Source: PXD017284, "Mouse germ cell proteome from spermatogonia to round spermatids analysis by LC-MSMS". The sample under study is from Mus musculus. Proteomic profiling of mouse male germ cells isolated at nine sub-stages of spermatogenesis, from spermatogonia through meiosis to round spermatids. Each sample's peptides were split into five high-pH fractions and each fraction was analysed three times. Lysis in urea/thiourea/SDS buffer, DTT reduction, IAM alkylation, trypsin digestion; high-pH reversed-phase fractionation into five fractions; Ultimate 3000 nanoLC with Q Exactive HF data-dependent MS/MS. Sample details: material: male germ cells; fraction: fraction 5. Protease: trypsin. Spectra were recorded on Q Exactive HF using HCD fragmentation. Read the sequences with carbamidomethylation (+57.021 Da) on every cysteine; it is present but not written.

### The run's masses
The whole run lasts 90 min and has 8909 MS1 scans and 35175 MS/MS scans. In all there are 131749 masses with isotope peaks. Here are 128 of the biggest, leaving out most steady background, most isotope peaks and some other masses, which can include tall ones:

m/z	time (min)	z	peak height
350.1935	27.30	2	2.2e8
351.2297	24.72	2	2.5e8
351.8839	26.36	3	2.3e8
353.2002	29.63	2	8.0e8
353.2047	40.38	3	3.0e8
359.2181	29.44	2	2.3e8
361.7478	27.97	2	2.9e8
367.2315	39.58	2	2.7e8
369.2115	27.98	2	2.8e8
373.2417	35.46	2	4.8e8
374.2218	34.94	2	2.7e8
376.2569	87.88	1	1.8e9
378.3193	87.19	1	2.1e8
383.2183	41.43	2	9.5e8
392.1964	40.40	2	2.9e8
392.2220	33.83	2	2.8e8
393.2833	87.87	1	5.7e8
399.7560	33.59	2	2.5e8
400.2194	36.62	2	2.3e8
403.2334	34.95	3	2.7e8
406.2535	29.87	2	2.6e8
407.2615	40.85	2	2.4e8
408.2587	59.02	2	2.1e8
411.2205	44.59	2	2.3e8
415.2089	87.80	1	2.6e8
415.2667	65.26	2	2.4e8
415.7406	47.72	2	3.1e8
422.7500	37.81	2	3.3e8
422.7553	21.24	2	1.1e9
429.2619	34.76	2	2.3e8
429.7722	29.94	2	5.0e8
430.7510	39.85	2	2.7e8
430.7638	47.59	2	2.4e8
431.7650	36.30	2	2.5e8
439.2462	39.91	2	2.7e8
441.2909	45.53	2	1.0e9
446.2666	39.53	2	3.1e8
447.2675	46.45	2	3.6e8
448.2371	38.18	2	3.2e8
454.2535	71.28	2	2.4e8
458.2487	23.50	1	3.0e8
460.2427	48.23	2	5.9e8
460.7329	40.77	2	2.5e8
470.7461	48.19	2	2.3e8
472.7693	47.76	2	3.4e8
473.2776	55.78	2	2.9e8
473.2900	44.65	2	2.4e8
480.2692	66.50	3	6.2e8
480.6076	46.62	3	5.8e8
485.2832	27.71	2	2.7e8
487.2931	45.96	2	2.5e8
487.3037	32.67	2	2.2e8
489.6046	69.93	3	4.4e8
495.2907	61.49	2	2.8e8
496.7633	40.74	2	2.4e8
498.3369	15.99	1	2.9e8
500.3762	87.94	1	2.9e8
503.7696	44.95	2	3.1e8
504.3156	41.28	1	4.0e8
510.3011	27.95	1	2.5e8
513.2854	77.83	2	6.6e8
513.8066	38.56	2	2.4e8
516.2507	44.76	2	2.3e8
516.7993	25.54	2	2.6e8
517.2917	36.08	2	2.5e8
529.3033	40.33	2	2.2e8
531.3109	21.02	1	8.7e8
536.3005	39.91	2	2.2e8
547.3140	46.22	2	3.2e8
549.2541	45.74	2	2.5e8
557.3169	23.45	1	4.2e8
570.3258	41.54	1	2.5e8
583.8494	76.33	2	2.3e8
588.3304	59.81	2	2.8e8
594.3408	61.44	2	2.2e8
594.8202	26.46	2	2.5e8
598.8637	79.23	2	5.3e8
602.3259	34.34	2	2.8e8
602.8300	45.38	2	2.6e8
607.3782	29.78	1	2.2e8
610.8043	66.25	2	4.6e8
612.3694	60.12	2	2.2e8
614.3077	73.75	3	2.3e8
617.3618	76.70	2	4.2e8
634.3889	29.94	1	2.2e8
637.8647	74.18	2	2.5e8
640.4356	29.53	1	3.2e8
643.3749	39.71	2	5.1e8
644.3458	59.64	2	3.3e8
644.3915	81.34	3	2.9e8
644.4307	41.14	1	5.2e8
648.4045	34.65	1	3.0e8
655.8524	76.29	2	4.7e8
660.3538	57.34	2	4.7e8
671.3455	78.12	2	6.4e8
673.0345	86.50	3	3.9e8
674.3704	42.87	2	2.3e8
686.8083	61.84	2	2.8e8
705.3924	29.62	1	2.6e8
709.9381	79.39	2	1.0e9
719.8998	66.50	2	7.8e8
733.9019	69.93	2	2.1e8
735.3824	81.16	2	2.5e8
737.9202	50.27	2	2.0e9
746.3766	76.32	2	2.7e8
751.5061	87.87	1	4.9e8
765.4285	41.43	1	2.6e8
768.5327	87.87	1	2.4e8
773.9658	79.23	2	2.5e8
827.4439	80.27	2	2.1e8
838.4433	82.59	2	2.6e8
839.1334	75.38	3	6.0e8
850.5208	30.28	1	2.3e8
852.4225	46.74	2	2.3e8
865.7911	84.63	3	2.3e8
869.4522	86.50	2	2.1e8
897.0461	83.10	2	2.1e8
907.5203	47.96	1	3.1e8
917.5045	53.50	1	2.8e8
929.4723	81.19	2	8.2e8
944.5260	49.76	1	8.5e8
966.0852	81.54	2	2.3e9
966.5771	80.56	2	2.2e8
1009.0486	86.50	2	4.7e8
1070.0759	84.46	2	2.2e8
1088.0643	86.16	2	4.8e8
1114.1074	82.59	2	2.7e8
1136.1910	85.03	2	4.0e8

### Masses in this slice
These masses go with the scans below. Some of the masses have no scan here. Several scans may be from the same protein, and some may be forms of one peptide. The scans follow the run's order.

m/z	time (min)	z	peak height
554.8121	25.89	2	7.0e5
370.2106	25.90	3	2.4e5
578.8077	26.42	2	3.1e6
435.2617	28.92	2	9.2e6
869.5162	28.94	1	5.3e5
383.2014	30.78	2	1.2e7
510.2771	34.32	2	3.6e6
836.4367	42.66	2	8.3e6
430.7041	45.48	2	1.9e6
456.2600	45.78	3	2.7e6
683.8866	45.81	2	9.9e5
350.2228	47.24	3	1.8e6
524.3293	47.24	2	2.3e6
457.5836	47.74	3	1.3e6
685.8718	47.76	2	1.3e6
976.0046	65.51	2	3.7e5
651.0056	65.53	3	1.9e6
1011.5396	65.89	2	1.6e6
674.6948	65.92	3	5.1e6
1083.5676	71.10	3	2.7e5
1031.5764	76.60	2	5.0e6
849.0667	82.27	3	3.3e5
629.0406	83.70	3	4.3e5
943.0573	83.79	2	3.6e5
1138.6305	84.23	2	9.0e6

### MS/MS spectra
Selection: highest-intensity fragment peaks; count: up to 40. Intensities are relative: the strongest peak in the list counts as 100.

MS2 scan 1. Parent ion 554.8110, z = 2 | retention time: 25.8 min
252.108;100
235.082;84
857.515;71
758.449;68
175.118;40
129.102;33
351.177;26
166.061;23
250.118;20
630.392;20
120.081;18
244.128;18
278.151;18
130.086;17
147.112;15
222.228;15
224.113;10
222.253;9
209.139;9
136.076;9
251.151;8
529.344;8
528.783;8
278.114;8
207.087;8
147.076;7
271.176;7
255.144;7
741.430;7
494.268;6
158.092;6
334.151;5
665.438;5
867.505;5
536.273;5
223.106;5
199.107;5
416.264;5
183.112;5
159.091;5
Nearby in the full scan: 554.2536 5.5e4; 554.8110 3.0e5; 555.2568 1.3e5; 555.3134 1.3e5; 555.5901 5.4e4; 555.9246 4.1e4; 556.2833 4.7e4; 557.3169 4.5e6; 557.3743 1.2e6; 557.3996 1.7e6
Annotated peaks: [(175.118, "y1 +R"), (416.264, "y3 +QL"), (529.344, "y4 +L"), (630.392, "y5 +T"), (758.449, "y6 +Q"), (857.515, "y7 +V"), (252.108, "b2 +NH"), (351.177, "b3 +V"), (158.092, "y1-17"), (271.176, "y2-17"), (741.430, "y6-17"), (235.082, "b2-17"), (334.151, "b3-17"), (224.113, "a2")]
Candidates:
- NHVQTLQLR (high, 99%)
From: Tetratricopeptide repeat domain 13 (Ttc13, A0A1L1SSC7)

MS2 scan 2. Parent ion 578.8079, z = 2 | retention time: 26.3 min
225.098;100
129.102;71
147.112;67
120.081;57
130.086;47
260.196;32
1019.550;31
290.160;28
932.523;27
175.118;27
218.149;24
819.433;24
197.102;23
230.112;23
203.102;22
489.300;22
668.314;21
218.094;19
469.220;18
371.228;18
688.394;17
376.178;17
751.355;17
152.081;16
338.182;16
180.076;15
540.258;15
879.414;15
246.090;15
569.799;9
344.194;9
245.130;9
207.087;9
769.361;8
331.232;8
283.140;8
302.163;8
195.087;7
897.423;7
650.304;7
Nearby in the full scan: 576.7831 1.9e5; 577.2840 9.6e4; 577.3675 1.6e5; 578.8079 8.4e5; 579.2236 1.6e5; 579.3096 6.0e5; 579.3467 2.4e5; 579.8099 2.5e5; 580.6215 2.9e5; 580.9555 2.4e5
Annotated peaks: [(147.112, "y1 +K"), (260.196, "y2 +L"), (489.300, "y4 +TQ"), (688.394, "y6 +AQ"), (819.433, "y7 +M"), (932.523, "y8 +L"), (1019.550, "y9 +S"), (225.098, "b2 +HS"), (338.182, "b3 +L"), (469.220, "b4 +M"), (540.258, "b5 +A"), (668.314, "b6 +Q"), (769.361, "b7 +T"), (897.423, "b8 +Q"), (129.102, "y1-18"), (130.086, "y1-17"), (371.228, "y3-17"), (207.087, "b2-18"), (650.304, "b6-18"), (751.355, "b7-18"), (376.178, "b7-18^2+"), (879.414, "b8-18"), (197.102, "a2"), (569.799, "prec-18^2+"), (230.112, "internal-QT"), (245.130, "internal-LM")]
Candidates:
- HSLMAQTQLK (high, 99%)
From: Heat shock protein 105 kDa (Hsph1, Q61699)

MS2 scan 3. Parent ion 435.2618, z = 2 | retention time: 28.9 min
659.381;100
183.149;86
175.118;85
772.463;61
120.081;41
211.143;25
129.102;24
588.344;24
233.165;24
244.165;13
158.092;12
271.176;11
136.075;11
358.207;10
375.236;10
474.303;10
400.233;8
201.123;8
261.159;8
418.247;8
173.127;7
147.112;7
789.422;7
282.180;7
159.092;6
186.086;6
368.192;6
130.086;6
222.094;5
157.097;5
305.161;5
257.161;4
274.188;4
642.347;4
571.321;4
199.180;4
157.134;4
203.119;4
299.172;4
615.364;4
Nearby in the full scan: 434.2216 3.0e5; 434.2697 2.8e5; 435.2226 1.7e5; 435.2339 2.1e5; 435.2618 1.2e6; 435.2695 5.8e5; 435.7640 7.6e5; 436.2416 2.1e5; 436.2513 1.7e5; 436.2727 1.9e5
Annotated peaks: [(175.118, "y1 +R"), (274.188, "y2 +V"), (375.236, "y3 +T"), (474.303, "y4 +V"), (588.344, "y5 +N"), (659.381, "y6 +A"), (772.463, "y7 +L"), (211.143, "b2 +PL"), (282.180, "b3 +A"), (158.092, "y1-17"), (257.161, "y2-17"), (358.207, "y3-17"), (571.321, "y5-17"), (642.347, "y6-17"), (183.149, "a2"), (173.127, "internal-VT-28"), (186.086, "internal-AN"), (201.123, "internal-VT"), (299.172, "internal-LAN")]
Candidates:
- PLANVTVR (high, 99%)
From: Cytoskeleton-associated protein 2 (Ckap2, Q3V1H1)

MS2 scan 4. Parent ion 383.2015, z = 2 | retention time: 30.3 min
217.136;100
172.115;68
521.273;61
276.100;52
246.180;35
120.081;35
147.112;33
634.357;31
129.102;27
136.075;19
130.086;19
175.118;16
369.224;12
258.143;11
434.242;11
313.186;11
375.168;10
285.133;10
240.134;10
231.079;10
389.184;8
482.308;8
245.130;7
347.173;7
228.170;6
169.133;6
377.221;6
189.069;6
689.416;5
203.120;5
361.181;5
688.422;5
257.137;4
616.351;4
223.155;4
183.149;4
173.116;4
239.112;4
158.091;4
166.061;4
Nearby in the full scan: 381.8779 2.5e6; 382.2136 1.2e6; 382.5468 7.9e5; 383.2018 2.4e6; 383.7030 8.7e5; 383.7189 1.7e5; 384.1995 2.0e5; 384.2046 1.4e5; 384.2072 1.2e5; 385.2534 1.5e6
Annotated peaks: [(147.112, "y1 +K"), (246.180, "y2 +V"), (377.221, "y3 +M"), (434.242, "y4 +G"), (521.273, "y5 +S"), (634.357, "y6 +L"), (245.130, "b2 +ML"), (389.184, "b4 +SG"), (129.102, "y1-18"), (130.086, "y1-17"), (228.170, "y2-18"), (616.351, "y6-18"), (217.136, "a2"), (189.069, "internal-GM"), (240.134, "internal-LSG-18"), (258.143, "internal-LSG"), (276.100, "internal-SGM"), (375.168, "internal-SGMV")]
Candidates:
- MLSGMVK (high, 99%)
From: Lysine--tRNA ligase (Kars1, Q99MN1)

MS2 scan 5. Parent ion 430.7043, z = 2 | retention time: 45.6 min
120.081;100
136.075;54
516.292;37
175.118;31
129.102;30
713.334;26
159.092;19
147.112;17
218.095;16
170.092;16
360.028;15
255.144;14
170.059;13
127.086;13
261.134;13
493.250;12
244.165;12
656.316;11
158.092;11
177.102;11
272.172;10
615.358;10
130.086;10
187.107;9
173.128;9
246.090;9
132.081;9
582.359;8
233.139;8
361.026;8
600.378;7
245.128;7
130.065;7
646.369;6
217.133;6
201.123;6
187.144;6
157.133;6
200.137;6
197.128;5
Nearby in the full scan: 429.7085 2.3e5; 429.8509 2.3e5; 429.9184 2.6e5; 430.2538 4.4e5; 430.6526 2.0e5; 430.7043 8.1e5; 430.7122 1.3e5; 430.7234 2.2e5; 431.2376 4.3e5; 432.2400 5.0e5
Annotated peaks: [(175.118, "y1 +R"), (493.250, "y4 +NFG"), (656.316, "y5 +Y"), (713.334, "y6 +G"), (158.092, "y1-17"), (177.102, "a2"), (120.081, "imm. F"), (136.075, "imm. Y")]
Candidates:
- FGYNFGR (high, 98%)
From: Phosphoenolpyruvate carboxykinase [GTP], mitochondrial (Pck2, Q8BH04)

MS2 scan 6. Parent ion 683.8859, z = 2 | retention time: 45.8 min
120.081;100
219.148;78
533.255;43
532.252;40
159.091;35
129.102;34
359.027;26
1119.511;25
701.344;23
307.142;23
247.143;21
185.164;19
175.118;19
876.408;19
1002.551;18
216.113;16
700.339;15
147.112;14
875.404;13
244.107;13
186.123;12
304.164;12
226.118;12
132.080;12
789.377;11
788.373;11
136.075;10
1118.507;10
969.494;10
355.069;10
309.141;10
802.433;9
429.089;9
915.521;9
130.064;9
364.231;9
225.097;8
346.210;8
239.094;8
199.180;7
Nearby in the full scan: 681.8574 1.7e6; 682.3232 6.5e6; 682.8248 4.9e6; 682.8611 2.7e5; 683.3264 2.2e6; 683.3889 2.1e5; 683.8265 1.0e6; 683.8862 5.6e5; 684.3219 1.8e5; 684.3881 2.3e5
Annotated peaks: [(147.112, "y1 +K"), (346.210, "y4 +GAA"), (969.494, "y9"), (129.102, "y1-18"), (185.164, "a2"), (120.081, "imm. F")]
Candidates:
- LVGKETFFVGAAK (fairly high, 90%)
From: Fas apoptotic inhibitory molecule 1 (Faim, Q9WUD8)

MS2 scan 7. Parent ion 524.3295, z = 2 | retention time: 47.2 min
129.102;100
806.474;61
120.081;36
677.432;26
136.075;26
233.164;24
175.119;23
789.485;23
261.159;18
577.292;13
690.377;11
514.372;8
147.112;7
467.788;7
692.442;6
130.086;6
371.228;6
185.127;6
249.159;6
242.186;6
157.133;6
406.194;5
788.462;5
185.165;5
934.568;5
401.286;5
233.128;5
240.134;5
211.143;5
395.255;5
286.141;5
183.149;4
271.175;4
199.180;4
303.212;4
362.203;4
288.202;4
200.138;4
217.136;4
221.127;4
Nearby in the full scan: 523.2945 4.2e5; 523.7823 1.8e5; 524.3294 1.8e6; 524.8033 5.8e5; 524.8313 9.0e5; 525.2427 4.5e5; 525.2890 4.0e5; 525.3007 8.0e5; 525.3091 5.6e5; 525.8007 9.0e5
Annotated peaks: [(175.119, "y1 +R"), (288.202, "y2 +I"), (401.286, "y3 +L"), (514.372, "y4 +L"), (677.432, "y5 +Y"), (806.474, "y6 +E"), (934.568, "y7 +K"), (467.788, "y7^2+"), (242.186, "b2 +LK"), (371.228, "b3 +E"), (271.175, "y2-17"), (788.462, "y6-18"), (406.194, "internal-EYL"), (136.075, "imm. Y")]
Candidates:
- LKEYLLIR (high, 99%)
From: Cytoskeleton-associated protein 2 (Ckap2, Q3V1H1)

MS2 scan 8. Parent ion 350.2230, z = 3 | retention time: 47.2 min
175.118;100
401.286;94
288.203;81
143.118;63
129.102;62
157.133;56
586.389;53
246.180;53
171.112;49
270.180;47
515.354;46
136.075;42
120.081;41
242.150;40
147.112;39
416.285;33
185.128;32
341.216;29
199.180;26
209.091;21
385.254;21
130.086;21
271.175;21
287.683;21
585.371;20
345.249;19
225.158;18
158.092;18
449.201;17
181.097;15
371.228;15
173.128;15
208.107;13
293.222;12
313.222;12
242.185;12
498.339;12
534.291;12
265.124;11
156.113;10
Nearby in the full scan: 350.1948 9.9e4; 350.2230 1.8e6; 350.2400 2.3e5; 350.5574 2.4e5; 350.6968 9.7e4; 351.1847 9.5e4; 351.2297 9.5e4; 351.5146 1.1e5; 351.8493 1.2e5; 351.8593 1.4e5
Annotated peaks: [(175.118, "y1 +R"), (288.203, "y2 +I"), (401.286, "y3 +L"), (242.185, "b2 +LK"), (371.228, "b3 +E"), (534.291, "b4 +Y"), (158.092, "y1-17"), (271.175, "y2-17"), (225.158, "b2-17"), (136.075, "imm. Y")]
Candidates:
- LKEYLLIR picked at isotope +1 (high, 99%)
From: Cytoskeleton-associated protein 2 (Ckap2, Q3V1H1)

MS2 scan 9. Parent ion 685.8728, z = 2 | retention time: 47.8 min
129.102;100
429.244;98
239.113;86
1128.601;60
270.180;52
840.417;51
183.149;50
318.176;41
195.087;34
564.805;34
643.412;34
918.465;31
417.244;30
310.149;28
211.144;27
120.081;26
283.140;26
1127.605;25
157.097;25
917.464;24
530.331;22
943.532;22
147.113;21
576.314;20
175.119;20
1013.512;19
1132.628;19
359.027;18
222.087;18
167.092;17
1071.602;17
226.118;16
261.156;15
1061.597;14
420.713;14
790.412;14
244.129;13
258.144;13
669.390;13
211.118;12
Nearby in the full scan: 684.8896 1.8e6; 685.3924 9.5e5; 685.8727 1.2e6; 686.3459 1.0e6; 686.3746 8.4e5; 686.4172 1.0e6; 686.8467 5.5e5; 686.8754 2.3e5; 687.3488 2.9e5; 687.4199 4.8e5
Annotated peaks: [(147.113, "y1 +K"), (429.244, "y4 +PGQ"), (576.314, "y5 +F"), (1061.597, "y10"), (1132.628, "y11 +A"), (239.113, "b2 +TH"), (310.149, "b3 +A"), (129.102, "y1-18"), (258.144, "y2-17"), (211.118, "a2"), (283.140, "internal-PGQ"), (120.081, "imm. F")]
Candidates:
- THAGLTTLFPGQK (fairly high, 90%)
From: RNA exonuclease 1 homolog (Rexo1, Q7TT28)

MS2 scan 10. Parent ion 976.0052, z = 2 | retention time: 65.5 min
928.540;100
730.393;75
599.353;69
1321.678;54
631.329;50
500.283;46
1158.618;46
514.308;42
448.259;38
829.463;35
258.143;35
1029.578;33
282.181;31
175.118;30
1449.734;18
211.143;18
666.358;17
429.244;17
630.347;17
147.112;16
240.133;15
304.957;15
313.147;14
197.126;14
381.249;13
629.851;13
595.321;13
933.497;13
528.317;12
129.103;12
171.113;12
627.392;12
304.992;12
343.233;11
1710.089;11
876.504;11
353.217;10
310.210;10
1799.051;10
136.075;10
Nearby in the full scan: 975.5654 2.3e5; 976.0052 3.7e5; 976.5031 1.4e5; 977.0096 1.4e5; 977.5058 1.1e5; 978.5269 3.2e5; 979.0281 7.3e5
Annotated peaks: [(175.118, "y1 +R"), (514.308, "y4 +PNK"), (627.392, "y5 +L"), (928.540, "y8 +PGF"), (1029.578, "y9 +T"), (1158.618, "y10 +E"), (1321.678, "y11 +Y"), (1449.734, "y12 +Q"), (171.113, "b2 +LG"), (258.143, "b3 +S"), (240.133, "b3-18"), (353.217, "b4-18"), (211.143, "internal-LP"), (136.075, "imm. Y")]
Candidates:
- LGSLMQYETPGFLPNKR (high, 99%)
From: Tetratricopeptide repeat domain 13 (Ttc13, A0A1L1SSC7)

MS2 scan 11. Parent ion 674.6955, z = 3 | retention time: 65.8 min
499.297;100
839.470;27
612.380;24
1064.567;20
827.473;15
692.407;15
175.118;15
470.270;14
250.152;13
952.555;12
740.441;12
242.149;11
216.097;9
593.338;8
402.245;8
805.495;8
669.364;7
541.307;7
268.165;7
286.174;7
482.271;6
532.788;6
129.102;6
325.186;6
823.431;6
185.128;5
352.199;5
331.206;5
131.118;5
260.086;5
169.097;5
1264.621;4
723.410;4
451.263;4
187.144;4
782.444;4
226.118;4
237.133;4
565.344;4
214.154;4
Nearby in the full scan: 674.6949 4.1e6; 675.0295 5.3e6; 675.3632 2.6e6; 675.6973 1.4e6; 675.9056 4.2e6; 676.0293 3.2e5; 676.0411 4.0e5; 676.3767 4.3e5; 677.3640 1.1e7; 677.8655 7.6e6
Annotated peaks: [(175.118, "y1 +R"), (331.206, "y3 +GV"), (402.245, "y4 +A"), (499.297, "y5 +P"), (250.152, "y5^2+"), (612.380, "y6 +L"), (740.441, "y7 +Q"), (827.473, "y8 +S"), (242.149, "b2 +IQ"), (593.338, "b5 +TLH"), (692.407, "b6 +V"), (805.495, "b7 +L"), (1064.567, "b10 +SGD"), (532.788, "b10^2+"), (482.271, "y5-17"), (723.410, "y7-17"), (325.186, "b3-18"), (1264.621, "b12-18"), (214.154, "a2"), (565.344, "a5"), (169.097, "internal-PA"), (216.097, "internal-SQ"), (226.118, "internal-PAG"), (237.133, "internal-HV"), (260.086, "internal-SGD"), (352.199, "internal-TLH"), (451.263, "internal-TLHV")]
Candidates:
- IQTLHVLSGDMSQLPAGVR (high, 99%)
From: Phosphoenolpyruvate carboxykinase [GTP], mitochondrial (Pck2, Q8BH04)

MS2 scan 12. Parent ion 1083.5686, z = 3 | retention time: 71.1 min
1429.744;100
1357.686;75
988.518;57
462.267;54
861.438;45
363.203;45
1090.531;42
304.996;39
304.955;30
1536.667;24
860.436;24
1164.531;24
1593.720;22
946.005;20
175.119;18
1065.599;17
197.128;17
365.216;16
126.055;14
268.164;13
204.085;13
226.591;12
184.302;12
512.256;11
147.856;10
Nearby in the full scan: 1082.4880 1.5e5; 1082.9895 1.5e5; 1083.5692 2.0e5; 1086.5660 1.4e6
Annotated peaks: [(175.119, "y1 +R"), (988.518, "y9"), (1429.744, "y14"), (946.005, "y19^2+"), (1090.531, "b12"), (1357.686, "b15 +PVA"), (860.436, "b19^2+"), (197.128, "internal-VP"), (268.164, "internal-PVA"), (363.203, "internal-APPP"), (365.216, "internal-PVAP"), (462.267, "internal-PVAPP")]
Candidates:
- KLSTTGSSDGGVPVAPPPAVPSSGLPASVMTNIR picked at isotope +1 (low, 60%)
- another sequence or form (low, 40%)
From: TSC22 domain family protein 1 (Tsc22d1, P62500), if the peptide is right

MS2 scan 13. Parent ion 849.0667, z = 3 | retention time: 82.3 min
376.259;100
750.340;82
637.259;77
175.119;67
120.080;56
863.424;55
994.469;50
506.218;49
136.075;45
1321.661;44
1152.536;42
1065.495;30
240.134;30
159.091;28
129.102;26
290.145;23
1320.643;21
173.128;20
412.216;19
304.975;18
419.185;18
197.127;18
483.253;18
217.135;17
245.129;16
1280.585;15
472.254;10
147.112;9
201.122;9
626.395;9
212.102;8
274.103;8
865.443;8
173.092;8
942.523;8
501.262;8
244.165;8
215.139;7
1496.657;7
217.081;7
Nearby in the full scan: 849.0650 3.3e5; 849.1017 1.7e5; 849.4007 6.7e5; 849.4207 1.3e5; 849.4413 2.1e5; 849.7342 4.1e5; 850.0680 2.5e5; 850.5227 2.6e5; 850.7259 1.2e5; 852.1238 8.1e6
Annotated peaks: [(175.119, "y1 +R"), (290.145, "y2 +D"), (419.185, "y3 +E"), (506.218, "y4 +S"), (637.259, "y5 +M"), (750.340, "y6 +I"), (863.424, "y7 +L"), (994.469, "y8 +M"), (1065.495, "y9 +A"), (1152.536, "y10 +S"), (1280.585, "y12 +GA"), (1496.657, "y14 +TD"), (501.262, "b6"), (240.134, "b3-18"), (412.216, "b5-18"), (483.253, "b6-18"), (173.092, "internal-TA"), (173.128, "internal-TV-28"), (197.127, "internal-LT-18"), (201.122, "internal-TV"), (215.139, "internal-LT"), (217.081, "internal-TD"), (217.135, "internal-ML-28"), (245.129, "internal-ML"), (274.103, "internal-TDG"), (120.080, "imm. F")]
Candidates:
- GTVTAANSSFLTDGASAMLIMSEDR (high, 99%)
From: Trifunctional enzyme subunit beta, mitochondrial (Hadhb, Q99JY0)

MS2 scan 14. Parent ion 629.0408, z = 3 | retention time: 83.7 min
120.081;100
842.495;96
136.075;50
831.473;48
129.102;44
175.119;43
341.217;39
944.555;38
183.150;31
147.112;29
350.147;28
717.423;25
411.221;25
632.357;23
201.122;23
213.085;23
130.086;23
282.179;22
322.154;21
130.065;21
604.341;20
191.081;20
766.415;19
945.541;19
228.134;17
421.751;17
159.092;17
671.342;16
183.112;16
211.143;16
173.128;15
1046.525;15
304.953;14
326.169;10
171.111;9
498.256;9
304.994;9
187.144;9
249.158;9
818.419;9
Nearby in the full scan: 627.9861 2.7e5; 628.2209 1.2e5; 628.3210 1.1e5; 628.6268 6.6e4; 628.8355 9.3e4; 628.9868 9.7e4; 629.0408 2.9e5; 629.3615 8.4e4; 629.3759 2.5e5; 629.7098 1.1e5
Annotated peaks: [(147.112, "y1 +K"), (173.128, "y3^2+ +VV"), (632.357, "y6 +AES"), (842.495, "y8 +PL"), (421.751, "y8^2+"), (604.341, "b6"), (717.423, "b7 +L"), (831.473, "b8 +N"), (944.555, "b9 +L"), (129.102, "y1-18"), (130.086, "y1-17"), (183.112, "b2-17"), (183.150, "internal-PL-28"), (201.122, "internal-SI"), (211.143, "internal-PL"), (228.134, "internal-LN"), (282.179, "internal-PLA"), (341.217, "internal-ILN"), (411.221, "internal-PLAE"), (498.256, "internal-PLAES"), (120.081, "imm. F")]
Candidates:
- KAFGSILNLVPLAESVVK (fairly high, 90%)
From: Thymidine kinase, cytosolic (Tk1, P04184)

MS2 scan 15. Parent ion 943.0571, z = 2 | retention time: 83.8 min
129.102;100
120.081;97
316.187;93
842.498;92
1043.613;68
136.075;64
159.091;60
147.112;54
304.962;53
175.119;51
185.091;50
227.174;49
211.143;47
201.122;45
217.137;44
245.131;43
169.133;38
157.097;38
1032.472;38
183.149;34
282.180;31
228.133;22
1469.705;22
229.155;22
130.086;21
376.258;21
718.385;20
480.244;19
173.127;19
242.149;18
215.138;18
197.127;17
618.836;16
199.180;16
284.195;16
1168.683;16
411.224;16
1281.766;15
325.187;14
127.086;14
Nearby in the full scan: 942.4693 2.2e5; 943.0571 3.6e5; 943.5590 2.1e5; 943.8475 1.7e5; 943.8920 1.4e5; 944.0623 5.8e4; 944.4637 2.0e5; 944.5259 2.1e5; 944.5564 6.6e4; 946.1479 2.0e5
Annotated peaks: [(147.112, "y1 +K"), (842.498, "y8"), (1168.683, "y11 +NLV"), (1281.766, "y12 +L"), (1043.613, "b10"), (129.102, "y1-18"), (130.086, "y1-17"), (229.155, "y2-17"), (282.180, "internal-PLA"), (411.224, "internal-PLAE"), (120.081, "imm. F")]
Candidates:
- KAFGSILNLVPLAESVVK (low, 60%)
- another sequence or form (low, 40%)
From: Thymidine kinase, cytosolic (Tk1, P04184), if the peptide is right

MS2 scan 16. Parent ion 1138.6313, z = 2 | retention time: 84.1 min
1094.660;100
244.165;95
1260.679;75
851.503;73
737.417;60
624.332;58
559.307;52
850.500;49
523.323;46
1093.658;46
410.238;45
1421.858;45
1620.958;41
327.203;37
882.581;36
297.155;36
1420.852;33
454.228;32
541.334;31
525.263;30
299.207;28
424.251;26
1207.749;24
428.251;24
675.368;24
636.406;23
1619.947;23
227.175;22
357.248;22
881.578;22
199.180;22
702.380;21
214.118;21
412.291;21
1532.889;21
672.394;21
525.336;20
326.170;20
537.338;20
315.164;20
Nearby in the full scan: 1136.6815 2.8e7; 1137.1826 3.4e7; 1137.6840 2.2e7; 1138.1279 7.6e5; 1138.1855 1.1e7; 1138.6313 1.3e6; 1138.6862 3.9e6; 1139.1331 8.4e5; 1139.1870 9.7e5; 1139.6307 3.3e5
Annotated peaks: no ion series assigned
Candidates: no reliable match

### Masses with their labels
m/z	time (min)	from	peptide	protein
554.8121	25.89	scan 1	NHVQTLQLR	Ttc13
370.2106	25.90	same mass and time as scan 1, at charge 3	NHVQTLQLR	Ttc13
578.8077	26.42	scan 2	HSLMAQTQLK	Hsph1
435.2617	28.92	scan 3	PLANVTVR	Ckap2
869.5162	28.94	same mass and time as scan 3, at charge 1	PLANVTVR	Ckap2
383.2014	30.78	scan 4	MLSGMVK	Kars1
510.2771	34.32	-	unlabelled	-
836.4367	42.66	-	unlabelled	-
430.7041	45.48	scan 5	FGYNFGR	Pck2
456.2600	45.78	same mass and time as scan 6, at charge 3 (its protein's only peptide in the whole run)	LVGKETFFVGAAK	Faim (rests on one peptide)
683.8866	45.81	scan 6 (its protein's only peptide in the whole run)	LVGKETFFVGAAK	Faim (rests on one peptide)
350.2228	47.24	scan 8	LKEYLLIR picked at isotope +1	Ckap2
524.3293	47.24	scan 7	LKEYLLIR	Ckap2
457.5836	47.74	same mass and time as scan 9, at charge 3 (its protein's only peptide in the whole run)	THAGLTTLFPGQK	Rexo1 (rests on one peptide)
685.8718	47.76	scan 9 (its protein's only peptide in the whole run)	THAGLTTLFPGQK	Rexo1 (rests on one peptide)
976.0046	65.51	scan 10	LGSLMQYETPGFLPNKR	Ttc13
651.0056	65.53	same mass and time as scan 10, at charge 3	LGSLMQYETPGFLPNKR	Ttc13
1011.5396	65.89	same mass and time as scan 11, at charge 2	IQTLHVLSGDMSQLPAGVR	Pck2
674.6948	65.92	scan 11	IQTLHVLSGDMSQLPAGVR	Pck2
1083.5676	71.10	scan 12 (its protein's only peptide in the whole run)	KLSTTGSSDGGVPVAPPPAVPSSGLPASVMTNIR picked at isotope +1 (uncertain)	Tsc22d1, if the peptide is right (rests on one peptide)
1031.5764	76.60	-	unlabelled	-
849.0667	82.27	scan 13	GTVTAANSSFLTDGASAMLIMSEDR	Hadhb
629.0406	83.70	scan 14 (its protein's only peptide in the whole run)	KAFGSILNLVPLAESVVK	Tk1 (rests on one peptide)
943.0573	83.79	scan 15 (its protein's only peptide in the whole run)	KAFGSILNLVPLAESVVK (uncertain)	Tk1, if the peptide is right (rests on one peptide)
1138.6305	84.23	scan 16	unlabelled	-

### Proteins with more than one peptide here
- Scans 1 and 10: 2 peptides of Tetratricopeptide repeat domain 13 (Ttc13, A0A1L1SSC7). These scans cover residues 334-342 and 495-511 of its 844 residues.
- Scans 3, 7 and 8: 2 peptides of Cytoskeleton-associated protein 2 (Ckap2, Q3V1H1). These scans cover residues 43-50 and 272-279 of its 664 residues.
- Scans 5 and 11: 2 peptides of Phosphoenolpyruvate carboxykinase [GTP], mitochondrial (Pck2, Q8BH04). These scans cover residues 27-45 and 504-510 of its 640 residues.